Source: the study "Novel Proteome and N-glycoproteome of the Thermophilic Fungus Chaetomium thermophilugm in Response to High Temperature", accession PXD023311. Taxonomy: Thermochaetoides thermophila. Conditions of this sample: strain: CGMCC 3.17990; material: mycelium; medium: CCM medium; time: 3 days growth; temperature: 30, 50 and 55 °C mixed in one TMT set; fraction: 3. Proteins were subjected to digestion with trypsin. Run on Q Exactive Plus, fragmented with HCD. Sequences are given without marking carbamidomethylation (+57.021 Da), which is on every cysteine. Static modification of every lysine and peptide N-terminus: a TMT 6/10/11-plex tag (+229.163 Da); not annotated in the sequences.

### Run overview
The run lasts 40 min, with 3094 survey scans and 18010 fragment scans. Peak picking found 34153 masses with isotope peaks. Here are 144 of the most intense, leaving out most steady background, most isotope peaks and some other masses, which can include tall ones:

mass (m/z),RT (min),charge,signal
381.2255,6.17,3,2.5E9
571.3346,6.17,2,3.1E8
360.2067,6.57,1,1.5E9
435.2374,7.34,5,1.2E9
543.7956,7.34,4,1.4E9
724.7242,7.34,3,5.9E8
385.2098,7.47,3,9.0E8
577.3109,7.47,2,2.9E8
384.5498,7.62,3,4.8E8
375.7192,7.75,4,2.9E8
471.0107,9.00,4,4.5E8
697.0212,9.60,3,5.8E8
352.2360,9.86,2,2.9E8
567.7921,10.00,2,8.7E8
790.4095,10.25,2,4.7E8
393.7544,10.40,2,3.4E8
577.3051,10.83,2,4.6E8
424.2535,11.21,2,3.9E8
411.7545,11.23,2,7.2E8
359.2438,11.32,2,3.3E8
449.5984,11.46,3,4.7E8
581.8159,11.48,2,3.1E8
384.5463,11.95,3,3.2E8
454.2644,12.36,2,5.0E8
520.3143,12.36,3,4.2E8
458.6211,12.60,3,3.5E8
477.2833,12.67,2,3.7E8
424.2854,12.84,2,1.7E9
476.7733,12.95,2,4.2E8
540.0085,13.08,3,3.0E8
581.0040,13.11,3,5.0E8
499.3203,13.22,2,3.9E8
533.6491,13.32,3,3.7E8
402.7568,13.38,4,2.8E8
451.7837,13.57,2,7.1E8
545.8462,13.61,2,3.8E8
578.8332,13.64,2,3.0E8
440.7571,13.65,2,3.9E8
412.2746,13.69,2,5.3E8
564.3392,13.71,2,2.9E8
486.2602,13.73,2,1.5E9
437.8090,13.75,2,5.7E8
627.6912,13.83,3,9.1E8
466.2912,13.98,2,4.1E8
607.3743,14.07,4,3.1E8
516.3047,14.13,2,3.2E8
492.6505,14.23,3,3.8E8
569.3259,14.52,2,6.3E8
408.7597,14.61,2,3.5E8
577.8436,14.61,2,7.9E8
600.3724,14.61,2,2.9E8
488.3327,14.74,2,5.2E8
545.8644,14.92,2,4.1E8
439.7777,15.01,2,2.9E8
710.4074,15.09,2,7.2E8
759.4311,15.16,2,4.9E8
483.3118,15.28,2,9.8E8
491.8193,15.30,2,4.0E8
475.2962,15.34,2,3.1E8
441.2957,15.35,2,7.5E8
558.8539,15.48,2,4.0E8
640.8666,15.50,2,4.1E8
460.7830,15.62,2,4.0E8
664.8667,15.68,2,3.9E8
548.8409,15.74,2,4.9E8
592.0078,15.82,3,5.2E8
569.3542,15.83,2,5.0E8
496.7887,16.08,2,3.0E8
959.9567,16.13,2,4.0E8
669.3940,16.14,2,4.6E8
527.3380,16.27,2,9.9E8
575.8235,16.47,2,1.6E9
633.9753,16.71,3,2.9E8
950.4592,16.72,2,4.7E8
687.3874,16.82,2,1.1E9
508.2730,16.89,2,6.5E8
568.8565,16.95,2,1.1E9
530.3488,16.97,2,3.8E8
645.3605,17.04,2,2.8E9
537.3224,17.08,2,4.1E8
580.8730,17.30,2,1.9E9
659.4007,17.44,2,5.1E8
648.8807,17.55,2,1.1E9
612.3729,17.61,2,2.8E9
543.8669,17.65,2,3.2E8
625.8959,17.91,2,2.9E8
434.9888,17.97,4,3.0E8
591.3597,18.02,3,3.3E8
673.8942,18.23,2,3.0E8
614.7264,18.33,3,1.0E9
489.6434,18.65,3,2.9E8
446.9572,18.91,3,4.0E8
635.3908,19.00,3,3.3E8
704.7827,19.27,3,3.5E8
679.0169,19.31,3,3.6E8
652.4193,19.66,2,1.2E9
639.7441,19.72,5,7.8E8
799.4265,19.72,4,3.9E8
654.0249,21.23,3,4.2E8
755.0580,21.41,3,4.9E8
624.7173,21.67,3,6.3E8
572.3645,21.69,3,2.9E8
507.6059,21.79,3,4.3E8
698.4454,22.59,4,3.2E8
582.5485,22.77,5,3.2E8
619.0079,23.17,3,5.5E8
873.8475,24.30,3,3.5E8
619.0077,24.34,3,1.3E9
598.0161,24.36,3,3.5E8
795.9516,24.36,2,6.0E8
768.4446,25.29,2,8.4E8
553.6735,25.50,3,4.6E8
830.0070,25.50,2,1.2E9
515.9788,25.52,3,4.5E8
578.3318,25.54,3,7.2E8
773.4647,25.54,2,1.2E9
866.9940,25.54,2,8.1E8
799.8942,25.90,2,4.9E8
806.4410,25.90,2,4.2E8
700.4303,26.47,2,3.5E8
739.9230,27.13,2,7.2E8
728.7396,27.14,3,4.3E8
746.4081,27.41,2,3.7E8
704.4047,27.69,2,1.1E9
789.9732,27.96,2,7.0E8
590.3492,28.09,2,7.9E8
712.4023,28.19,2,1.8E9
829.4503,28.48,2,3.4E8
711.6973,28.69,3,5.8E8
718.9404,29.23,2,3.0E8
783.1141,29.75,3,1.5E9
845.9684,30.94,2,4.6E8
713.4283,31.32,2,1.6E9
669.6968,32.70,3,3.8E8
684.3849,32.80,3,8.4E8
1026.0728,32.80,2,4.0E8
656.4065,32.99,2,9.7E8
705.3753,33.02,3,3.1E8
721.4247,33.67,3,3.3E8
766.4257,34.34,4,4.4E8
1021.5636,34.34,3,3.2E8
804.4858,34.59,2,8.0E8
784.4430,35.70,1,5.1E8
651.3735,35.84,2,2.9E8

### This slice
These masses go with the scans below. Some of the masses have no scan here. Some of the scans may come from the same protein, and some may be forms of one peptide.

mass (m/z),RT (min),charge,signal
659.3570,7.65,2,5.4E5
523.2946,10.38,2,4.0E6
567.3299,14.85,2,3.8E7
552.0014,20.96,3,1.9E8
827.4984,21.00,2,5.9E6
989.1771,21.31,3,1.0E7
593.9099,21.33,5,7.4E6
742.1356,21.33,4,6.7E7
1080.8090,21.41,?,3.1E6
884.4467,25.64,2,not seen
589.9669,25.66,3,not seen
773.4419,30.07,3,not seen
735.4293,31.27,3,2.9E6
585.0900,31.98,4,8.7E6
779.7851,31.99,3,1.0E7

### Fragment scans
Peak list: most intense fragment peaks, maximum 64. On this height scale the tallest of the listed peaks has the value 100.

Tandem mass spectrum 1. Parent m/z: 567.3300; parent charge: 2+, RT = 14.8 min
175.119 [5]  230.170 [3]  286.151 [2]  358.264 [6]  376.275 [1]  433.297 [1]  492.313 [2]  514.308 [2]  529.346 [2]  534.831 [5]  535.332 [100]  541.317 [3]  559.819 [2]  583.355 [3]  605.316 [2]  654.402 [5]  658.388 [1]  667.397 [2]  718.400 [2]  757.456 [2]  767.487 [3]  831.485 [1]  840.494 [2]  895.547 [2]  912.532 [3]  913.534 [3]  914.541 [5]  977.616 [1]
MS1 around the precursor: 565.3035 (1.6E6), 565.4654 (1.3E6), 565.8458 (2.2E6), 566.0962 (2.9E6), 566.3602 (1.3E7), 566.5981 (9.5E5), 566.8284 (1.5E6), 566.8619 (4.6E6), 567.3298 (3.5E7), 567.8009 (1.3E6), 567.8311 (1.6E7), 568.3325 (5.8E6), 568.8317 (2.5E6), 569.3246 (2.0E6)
Candidates:
* M[Oxidation]VEIIQR - 0.45
* M[Oxidation]VELLQR - 0.45
The sequence fits with Ile and with Leu.
Assignments (top candidate):
precursor-64(2+)	535.332
y1	175.119
b4-64	654.402
tag ion	230.170
b3-64	541.317
b5-64	767.487
y4	529.346
y6	757.456
b4	718.400
y2-17	286.151
b3	605.316
b6-64	895.547
b5	831.485
y5	658.388

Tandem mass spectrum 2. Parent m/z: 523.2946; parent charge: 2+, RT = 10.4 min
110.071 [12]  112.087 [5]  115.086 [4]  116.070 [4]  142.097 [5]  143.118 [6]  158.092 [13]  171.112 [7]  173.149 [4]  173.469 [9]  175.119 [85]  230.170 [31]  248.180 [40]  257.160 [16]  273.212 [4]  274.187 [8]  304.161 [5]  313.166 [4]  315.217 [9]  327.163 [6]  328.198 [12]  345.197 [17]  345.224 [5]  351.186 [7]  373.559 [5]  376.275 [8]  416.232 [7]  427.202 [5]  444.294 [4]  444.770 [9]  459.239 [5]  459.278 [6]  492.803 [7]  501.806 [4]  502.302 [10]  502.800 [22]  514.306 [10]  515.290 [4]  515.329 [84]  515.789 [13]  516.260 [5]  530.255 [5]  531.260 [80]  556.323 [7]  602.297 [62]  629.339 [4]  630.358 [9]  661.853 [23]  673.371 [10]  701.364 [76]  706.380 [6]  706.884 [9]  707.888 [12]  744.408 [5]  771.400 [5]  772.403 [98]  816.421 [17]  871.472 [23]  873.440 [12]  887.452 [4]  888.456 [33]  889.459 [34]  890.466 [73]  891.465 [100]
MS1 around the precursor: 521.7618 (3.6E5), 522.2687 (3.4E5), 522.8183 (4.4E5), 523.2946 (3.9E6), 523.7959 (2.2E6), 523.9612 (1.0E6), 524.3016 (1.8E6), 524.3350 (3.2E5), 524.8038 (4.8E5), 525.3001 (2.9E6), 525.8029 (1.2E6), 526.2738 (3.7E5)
Candidates:
* DADAVAVR - 0.99
Assignments:
b6	772.403
y1	175.119
y5	515.329
b3	531.260
b5	701.364
b4	602.297
tag ion	230.170
b7	871.472
b1	345.197
y2-17	257.160
y1-17	158.092
y3-17	328.198
a5	673.371
y6	630.358
y2	274.187
b2	416.232
internal-AV	171.112
internal-AV-28	143.118
a6	744.408
imm. R-17	112.087
y3	345.224
y4	444.294

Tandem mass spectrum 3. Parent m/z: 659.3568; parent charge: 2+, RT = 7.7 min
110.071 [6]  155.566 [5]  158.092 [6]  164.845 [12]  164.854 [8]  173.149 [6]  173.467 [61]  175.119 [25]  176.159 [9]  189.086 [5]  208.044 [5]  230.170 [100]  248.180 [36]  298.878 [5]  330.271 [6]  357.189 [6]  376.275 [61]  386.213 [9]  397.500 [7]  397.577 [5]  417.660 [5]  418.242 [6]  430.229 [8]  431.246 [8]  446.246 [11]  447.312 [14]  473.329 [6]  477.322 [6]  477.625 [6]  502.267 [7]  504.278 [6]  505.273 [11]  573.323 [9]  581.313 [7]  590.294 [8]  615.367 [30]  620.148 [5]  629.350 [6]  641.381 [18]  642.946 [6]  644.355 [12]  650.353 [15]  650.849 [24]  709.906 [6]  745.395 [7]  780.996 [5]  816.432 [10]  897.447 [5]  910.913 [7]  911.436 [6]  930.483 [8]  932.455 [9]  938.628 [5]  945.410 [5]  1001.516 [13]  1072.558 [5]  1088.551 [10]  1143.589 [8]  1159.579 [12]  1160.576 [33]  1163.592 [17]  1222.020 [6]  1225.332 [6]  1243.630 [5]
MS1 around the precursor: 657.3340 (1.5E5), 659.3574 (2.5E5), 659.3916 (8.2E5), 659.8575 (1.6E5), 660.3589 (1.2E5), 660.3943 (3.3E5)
Candidates:
* SNAAASAQAAAR - 0.95
Assignments:
tag ion	230.170
y1	175.119
precursor-17(2+)	650.849
precursor-18(2+)	650.353
b9	1001.516
b5	644.355
y9	816.432
b4	573.323
b11	1143.589
b8	930.483
b2	431.246
y8	745.395
y1-17	158.092
b10	1072.558

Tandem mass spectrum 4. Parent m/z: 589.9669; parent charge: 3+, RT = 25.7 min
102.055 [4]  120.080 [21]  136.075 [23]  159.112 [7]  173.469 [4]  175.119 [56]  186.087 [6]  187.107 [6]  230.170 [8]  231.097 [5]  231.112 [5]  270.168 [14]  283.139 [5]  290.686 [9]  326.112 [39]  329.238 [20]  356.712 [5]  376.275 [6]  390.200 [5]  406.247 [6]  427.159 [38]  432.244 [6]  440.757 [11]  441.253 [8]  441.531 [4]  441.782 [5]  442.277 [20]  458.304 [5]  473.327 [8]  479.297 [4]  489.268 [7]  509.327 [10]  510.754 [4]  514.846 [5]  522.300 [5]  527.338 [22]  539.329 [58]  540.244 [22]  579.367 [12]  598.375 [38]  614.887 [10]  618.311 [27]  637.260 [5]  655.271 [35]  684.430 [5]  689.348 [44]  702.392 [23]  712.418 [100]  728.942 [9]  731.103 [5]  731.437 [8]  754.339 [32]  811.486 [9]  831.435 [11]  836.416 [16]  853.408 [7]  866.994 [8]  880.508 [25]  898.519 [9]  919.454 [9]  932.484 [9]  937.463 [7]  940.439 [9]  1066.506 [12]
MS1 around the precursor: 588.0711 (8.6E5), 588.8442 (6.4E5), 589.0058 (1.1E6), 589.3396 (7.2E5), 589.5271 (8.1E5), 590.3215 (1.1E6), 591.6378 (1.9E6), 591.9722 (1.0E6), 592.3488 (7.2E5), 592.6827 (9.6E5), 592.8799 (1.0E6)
Candidates:
* CVEAFTEYPPLGR - 0.99
Assignments:
y5	539.329
y1	175.119
b4	689.348
b3	618.311
imm. Y	136.075
y6	702.392
imm. F	120.080
y4	442.277
b5	836.416
y5(2+)	270.168
b7	1066.506
y7	831.435
b6-18	919.454
y8	932.484
tag ion	230.170
b2	489.268
b6	937.463
y5-17	522.300
b1	390.200
imm. E	102.055

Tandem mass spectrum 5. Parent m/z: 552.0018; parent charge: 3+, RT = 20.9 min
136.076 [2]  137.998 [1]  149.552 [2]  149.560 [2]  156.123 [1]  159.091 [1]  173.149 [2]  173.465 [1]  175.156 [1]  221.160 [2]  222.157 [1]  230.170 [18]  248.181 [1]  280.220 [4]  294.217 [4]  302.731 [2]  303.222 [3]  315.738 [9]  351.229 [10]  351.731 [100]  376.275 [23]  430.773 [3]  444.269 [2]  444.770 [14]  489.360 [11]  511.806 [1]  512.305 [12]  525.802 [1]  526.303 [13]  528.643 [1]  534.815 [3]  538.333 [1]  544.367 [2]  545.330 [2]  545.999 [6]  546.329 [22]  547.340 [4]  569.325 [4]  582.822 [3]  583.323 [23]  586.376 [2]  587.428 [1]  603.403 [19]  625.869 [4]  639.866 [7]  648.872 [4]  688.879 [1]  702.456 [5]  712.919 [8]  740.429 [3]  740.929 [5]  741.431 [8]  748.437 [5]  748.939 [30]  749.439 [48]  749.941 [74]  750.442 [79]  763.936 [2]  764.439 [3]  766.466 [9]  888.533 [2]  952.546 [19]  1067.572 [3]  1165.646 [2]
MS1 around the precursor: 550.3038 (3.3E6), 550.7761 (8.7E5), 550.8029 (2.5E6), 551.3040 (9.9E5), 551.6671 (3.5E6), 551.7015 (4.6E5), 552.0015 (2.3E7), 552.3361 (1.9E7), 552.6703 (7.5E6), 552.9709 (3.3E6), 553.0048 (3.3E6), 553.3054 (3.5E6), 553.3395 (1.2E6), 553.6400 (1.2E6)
Candidates:
* KDWYNIK - 0.99
Assignments:
b2(2+)	351.731
y4-17	749.439
b5(2+)	583.323
y1	376.275
precursor-17(3+)	546.329
y3	603.403
y5	952.546
tag ion	230.170
b3(2+)	444.770
b4(2+)	526.303
y2	489.360
y4	766.466
b6(2+)	639.866
precursor-18(3+)	545.999
b2	702.456
b1(2+)	294.217
y6	1067.572
y3-17	586.376
imm. Y	136.076
b3	888.533
b5	1165.646
b1	587.428
imm. W	159.091

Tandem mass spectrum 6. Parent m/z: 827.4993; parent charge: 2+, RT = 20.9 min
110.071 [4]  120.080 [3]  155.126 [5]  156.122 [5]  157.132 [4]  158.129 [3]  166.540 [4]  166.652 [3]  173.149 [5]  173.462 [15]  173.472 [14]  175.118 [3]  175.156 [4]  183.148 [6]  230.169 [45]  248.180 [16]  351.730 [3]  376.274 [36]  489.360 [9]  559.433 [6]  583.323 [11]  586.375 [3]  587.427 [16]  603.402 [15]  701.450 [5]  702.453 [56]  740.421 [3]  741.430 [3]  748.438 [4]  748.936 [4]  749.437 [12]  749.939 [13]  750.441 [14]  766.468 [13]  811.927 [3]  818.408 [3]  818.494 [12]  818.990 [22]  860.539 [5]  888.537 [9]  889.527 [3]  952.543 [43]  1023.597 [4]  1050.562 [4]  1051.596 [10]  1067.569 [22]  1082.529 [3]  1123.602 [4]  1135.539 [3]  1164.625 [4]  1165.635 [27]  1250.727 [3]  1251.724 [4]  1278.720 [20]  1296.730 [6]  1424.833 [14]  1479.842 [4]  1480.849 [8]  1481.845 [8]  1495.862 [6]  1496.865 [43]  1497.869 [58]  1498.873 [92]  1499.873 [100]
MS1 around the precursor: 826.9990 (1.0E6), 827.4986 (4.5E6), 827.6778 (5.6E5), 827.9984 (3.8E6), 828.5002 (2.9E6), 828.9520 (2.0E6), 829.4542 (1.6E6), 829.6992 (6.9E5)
Same neutral mass as scan 5, at another charge and at about the same time. The peaks in common include scan 5's b5, b5(2+), y1, y2, y3, y4, y5 and y6.
Candidates:
* KDWYNIK - 0.99
Assignments:
b2	702.453
tag ion	230.169
y5	952.543
y1	376.274
b5	1165.635
precursor-17(2+)	818.990
y6	1067.569
b6	1278.720
b1	587.427
y3	603.402
y4	766.468
precursor-18(2+)	818.494
y4-17	749.437
b5(2+)	583.323
b4	1051.596
y2	489.360
b3	888.537
a1	559.433
a3	860.539
a4	1023.597
a6+i	1251.724
a6	1250.727
y3-17	586.375

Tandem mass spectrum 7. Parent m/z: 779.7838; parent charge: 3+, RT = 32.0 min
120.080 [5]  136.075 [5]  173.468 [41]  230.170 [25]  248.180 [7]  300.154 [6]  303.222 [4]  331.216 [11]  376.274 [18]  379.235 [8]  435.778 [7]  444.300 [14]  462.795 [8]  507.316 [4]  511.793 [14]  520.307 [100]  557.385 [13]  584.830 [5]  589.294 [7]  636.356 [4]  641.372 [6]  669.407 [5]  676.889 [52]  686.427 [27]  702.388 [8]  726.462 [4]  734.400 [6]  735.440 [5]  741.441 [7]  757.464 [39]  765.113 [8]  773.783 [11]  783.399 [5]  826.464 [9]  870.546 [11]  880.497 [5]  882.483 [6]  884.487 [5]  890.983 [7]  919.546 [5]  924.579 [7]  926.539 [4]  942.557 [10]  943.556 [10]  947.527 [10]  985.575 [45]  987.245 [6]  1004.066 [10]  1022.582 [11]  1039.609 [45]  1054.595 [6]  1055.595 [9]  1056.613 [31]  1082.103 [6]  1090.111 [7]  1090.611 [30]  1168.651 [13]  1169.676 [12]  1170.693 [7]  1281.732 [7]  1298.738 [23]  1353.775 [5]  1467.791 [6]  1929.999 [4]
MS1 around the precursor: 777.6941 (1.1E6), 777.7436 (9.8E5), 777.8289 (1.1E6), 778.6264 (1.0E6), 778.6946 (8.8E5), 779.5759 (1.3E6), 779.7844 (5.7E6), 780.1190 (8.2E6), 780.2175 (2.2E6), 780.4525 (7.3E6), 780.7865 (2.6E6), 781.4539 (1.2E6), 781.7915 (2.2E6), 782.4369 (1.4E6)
Candidates:
* TLLEAIDAIEPPKRPTD - 0.99
Assignments:
y7(2+)	520.307
y10(2+)	676.889
b7	985.575
y7	1039.609
b5	757.464
b8	1056.613
b4	686.427
tag ion	230.170
b10	1298.738
y7-17(2+)	511.793
b2	444.300
y8	1168.651
b3	557.385
b1	331.216
precursor-18(3+)	773.783
b6	870.546
y7-17	1022.582
y6+i	943.556
y15(2+)	947.527
y6	942.557
y16(2+)	1004.066
y13(2+)	826.464
y9	1281.732
y14(2+)	890.983
internal-AID	300.154
y11	1467.791
y9(2+)	641.372
y11(2+)	734.400
y8(2+)	584.830
a1	303.222

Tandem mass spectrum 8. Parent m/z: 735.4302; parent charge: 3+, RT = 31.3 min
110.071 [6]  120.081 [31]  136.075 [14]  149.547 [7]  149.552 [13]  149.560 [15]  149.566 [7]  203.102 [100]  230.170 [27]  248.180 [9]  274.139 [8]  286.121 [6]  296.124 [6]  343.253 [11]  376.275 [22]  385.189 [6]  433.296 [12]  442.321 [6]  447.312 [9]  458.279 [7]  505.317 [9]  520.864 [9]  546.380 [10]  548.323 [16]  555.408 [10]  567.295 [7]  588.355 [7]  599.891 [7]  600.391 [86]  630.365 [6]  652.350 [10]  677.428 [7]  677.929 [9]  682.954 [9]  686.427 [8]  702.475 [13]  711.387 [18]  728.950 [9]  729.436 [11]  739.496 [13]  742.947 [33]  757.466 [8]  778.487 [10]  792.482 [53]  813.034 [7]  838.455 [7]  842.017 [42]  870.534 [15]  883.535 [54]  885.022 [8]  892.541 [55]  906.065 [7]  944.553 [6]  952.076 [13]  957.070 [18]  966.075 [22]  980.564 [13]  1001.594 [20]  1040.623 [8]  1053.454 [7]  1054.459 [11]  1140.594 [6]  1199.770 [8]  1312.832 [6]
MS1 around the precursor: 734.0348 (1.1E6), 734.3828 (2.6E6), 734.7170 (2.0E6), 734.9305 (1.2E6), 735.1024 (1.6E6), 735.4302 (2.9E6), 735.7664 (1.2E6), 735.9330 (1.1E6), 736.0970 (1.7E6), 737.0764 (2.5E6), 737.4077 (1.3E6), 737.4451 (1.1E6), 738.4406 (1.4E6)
Candidates:
* IETGVLKPGMVVTFAPS - 0.99
Assignments:
y2	203.102
b7(2+)	600.391
b13(2+)	892.541
b13-18(2+)	883.535
b11(2+)	792.482
b12(2+)	842.017
b10(2+)	742.947
imm. F	120.081
tag ion	230.170
b14(2+)	966.075
b15(2+)	1001.594
b14-18(2+)	957.070
b1	343.253
b5	729.436
b9(2+)+i	677.929
b7	1199.770
y3	274.139
b9(2+)	677.428
internal-PGMV	385.189
internal-PGM	286.121
b4	630.365

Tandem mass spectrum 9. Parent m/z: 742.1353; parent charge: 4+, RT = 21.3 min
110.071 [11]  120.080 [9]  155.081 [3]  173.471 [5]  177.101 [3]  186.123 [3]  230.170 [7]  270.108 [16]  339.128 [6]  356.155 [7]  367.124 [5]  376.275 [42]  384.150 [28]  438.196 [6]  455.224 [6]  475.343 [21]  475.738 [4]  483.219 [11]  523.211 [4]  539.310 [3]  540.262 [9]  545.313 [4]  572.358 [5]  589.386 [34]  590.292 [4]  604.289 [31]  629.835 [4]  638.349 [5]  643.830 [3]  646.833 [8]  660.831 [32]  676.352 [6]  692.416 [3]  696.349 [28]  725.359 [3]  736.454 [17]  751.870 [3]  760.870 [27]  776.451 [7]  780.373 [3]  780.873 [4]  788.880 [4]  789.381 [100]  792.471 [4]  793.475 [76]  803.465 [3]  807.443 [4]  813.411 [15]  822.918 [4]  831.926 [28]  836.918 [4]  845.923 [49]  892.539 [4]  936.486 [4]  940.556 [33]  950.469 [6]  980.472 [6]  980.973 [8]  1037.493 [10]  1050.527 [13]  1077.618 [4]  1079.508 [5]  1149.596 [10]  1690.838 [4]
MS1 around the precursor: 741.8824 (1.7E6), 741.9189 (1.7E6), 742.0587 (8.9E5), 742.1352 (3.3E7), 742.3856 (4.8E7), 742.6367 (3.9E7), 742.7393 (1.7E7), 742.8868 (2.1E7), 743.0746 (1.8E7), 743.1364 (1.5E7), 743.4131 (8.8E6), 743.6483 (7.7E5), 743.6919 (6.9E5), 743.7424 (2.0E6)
Candidates:
* SVEMHHEQLAEGLPGDNVGFNVK - 0.99
Assignments:
b12(2+)	789.381
y5	793.475
b13(2+)	845.923
y1	376.275
y3	589.386
b9(2+)	660.831
b8(2+)	604.289
b10(2+)	696.349
internal-PGDN	384.150
b11(2+)	760.870
y2	475.343
y4	736.454
internal-PGD	270.108
b5	813.411
internal-PGDNV	483.219
imm. H	110.071
b17(2+)	1037.493
b7(2+)	540.262
imm. F	120.080
b16(2+)+i	980.973
tag ion	230.170
y5-17	776.451
b6	950.469
b4	676.352
b16(2+)	980.472
y10(2+)	638.349
b7	1079.508
y3-17	572.358
b13-18(2+)	836.918
b6(2+)	475.738
y10-17(2+)	629.835
y6	892.539
b3	545.313
b13	1690.838
b12-17(2+)	780.873
internal-PG	155.081
b11-18(2+)	751.870
b12-18(2+)	780.373
Probable co-eluting peptide: TYVVDENVHPQTINVLR (3+, m/z 742.74): b4 692.416, b5 807.443, b6 936.486, y8 940.556, b7 1050.527, y9 1077.618, b8 1149.596

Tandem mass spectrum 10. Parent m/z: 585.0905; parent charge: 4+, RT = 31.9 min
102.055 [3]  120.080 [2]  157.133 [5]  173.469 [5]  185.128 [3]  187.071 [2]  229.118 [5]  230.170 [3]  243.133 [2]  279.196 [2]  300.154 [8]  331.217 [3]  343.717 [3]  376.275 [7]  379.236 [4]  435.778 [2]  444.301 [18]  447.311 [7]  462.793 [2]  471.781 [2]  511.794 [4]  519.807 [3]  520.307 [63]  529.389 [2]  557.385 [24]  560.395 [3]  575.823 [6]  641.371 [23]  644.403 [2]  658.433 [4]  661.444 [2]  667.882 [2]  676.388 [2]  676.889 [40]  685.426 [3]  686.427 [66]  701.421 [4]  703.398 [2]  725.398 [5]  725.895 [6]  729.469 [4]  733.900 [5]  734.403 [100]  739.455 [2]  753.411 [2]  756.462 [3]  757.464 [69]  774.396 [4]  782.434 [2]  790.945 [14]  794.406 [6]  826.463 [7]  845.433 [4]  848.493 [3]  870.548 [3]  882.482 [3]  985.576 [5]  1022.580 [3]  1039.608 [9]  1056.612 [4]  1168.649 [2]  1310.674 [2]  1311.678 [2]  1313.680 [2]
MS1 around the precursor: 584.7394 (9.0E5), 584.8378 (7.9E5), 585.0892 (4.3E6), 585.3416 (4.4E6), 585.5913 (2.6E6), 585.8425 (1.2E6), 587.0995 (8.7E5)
Same neutral mass as scan 7, at another charge and at about the same time. The peaks in common include scan 7's b8, y7, y7(2+), y8, y9(2+), y10(2+), y11(2+) and y13(2+).
Candidates:
* TLLEAIDAIEPPKRPTD - 0.99
Assignments:
y11(2+)	734.403
b5	757.464
b4	686.427
y7(2+)	520.307
y10(2+)	676.889
b3	557.385
y9(2+)	641.371
b2	444.301
y12(2+)	790.945
y7	1039.608
internal-AID	300.154
y13(2+)	826.463
y8-18(2+)	575.823
y11-17(2+)	725.895
internal-AI-28	157.133
internal-ID	229.118
b7	985.576
y11-18(2+)	725.398
y7-17(2+)	511.794
a5	729.469
a4	658.433
b8	1056.612
b6	870.548
tag ion	230.170
b1	331.217
internal-AI	185.128
y7-17	1022.580
imm. E	102.055
internal-LE	243.133
y12-17(2+)	782.434
b5-18	739.455
a3	529.389
y10-18(2+)	667.882
y6(2+)	471.781
internal-DA	187.071
y8	1168.649

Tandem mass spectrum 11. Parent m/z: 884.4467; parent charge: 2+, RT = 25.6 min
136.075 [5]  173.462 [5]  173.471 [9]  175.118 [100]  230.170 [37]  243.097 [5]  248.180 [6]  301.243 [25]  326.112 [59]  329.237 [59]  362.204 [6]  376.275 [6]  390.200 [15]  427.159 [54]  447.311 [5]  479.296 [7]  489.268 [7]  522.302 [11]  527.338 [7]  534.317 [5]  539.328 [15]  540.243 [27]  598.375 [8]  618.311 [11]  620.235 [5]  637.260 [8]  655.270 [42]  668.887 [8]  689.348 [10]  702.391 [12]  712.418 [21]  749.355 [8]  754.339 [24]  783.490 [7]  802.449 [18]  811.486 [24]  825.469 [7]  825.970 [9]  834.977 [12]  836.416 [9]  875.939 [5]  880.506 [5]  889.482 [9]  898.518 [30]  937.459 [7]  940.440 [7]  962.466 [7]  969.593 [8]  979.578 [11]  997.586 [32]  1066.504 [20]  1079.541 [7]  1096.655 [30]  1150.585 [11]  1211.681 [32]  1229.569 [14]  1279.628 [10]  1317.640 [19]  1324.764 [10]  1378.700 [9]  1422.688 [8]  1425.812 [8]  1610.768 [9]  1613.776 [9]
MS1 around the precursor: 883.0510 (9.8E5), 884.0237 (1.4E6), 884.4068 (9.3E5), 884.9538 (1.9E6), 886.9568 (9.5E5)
The same neutral mass as scan 4, in a different charge state and at about the same time. Recurring here: that scan's b3, b4, b5, b6, b7, y1, y5 and y6.
Candidates:
* CVEAFTEYPPLGR - 0.99
Assignments:
y1	175.118
tag ion	230.170
b7	1066.504
b1	390.200
y5	539.328
b8	1229.569
y6	702.391
b3	618.311
y10	1150.585
y5-17	522.302
b4	689.348
y11	1279.628
y12	1378.700
b5	836.416
b2	489.268
y9	1079.541
b6	937.459
a1	362.204
precursor-17(2+)	875.939
imm. Y	136.075

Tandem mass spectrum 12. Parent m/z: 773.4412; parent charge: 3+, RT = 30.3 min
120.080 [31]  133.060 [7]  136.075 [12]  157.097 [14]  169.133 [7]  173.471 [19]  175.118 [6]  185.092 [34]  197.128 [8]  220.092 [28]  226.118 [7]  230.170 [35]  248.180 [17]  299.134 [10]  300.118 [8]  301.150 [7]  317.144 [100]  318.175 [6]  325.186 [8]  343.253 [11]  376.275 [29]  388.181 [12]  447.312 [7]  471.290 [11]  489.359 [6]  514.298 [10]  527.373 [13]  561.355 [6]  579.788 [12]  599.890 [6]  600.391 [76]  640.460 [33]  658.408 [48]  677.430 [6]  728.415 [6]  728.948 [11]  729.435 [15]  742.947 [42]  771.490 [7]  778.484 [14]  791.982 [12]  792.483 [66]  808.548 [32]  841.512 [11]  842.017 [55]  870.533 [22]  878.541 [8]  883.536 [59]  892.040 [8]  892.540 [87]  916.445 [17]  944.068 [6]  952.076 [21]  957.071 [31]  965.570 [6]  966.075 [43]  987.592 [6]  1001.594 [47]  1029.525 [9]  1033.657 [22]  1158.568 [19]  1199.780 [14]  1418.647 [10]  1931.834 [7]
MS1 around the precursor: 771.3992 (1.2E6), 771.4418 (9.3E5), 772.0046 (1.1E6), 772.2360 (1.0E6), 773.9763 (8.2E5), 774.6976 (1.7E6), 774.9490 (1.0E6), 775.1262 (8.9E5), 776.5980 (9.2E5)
Compared with scan 8, this peptide measures about 114.03 Da heavier. The peaks in common include scan 8's b7(2+), b9(2+), b10(2+), b11(2+), b12(2+), b13(2+), b14(2+) and b15(2+). Moved by the same mass: that scan's y2 to 317.144 (y3 here), y3 to 388.181 (y4 here).
Candidates:
* IETGVLKPGMVVTFAPSN - 0.99
Assignments:
y3	317.144
b13(2+)	892.540
b7(2+)	600.391
b11(2+)	792.483
b13-18(2+)	883.536
b12(2+)	842.017
b15(2+)	1001.594
b14(2+)	966.075
b10(2+)	742.947
tag ion	230.170
internal-PS	185.092
b14-18(2+)	957.071
imm. F	120.080
y2	220.092
b5	729.435
b7	1199.780
internal-GV	157.097
y4	388.181
b1	343.253
y3-18	299.134
y3-17	300.118
y1	133.060
b9(2+)	677.430

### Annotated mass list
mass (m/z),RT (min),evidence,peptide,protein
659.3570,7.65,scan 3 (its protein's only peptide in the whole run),SNAAASAQAAAR,Elongation of fatty acids protein (G0S6H9) (rests on one peptide)
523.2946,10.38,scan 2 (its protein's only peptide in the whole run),DADAVAVR,Gag1-like clamp domain-containing protein (G0RY03) (rests on one peptide)
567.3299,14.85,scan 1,M[Oxidation]VEIIQR (I or L uncertain),RPS1
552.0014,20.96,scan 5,KDWYNIK,RPS1
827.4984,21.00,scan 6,KDWYNIK,RPS1
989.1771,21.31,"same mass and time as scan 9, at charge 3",SVEMHHEQLAEGLPGDNVGFNVK,Elongation factor 1-alpha (G0S136)
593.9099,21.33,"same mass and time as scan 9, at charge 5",SVEMHHEQLAEGLPGDNVGFNVK,Elongation factor 1-alpha (G0S136)
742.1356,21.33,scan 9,SVEMHHEQLAEGLPGDNVGFNVK,Elongation factor 1-alpha (G0S136)
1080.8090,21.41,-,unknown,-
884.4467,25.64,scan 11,CVEAFTEYPPLGR,Elongation factor 1-alpha (G0S136)
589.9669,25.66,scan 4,CVEAFTEYPPLGR,Elongation factor 1-alpha (G0S136)
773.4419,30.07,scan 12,IETGVLKPGMVVTFAPSN,Elongation factor 1-alpha (G0S136)
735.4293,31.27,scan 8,IETGVLKPGMVVTFAPS,Elongation factor 1-alpha (G0S136)
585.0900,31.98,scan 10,TLLEAIDAIEPPKRPTD,Elongation factor 1-alpha (G0S136)
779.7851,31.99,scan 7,TLLEAIDAIEPPKRPTD,Elongation factor 1-alpha (G0S136)

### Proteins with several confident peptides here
- Scans 1, 5 and 6: 2 peptides of Small ribosomal subunit protein eS1 (RPS1, G0S7T8, Chaetomium thermophilum). These scans cover residues 27-33 and 168-174 of its 255 residues.
- Scans 4, 7, 8, 9, 10, 11 and 12: 5 peptides of Elongation factor 1-alpha (CTHT_0012210, G0S136, Chaetomium thermophilum). These scans cover residues 226-242, 266-283, 290-312 and 410-422 of its 460 residues.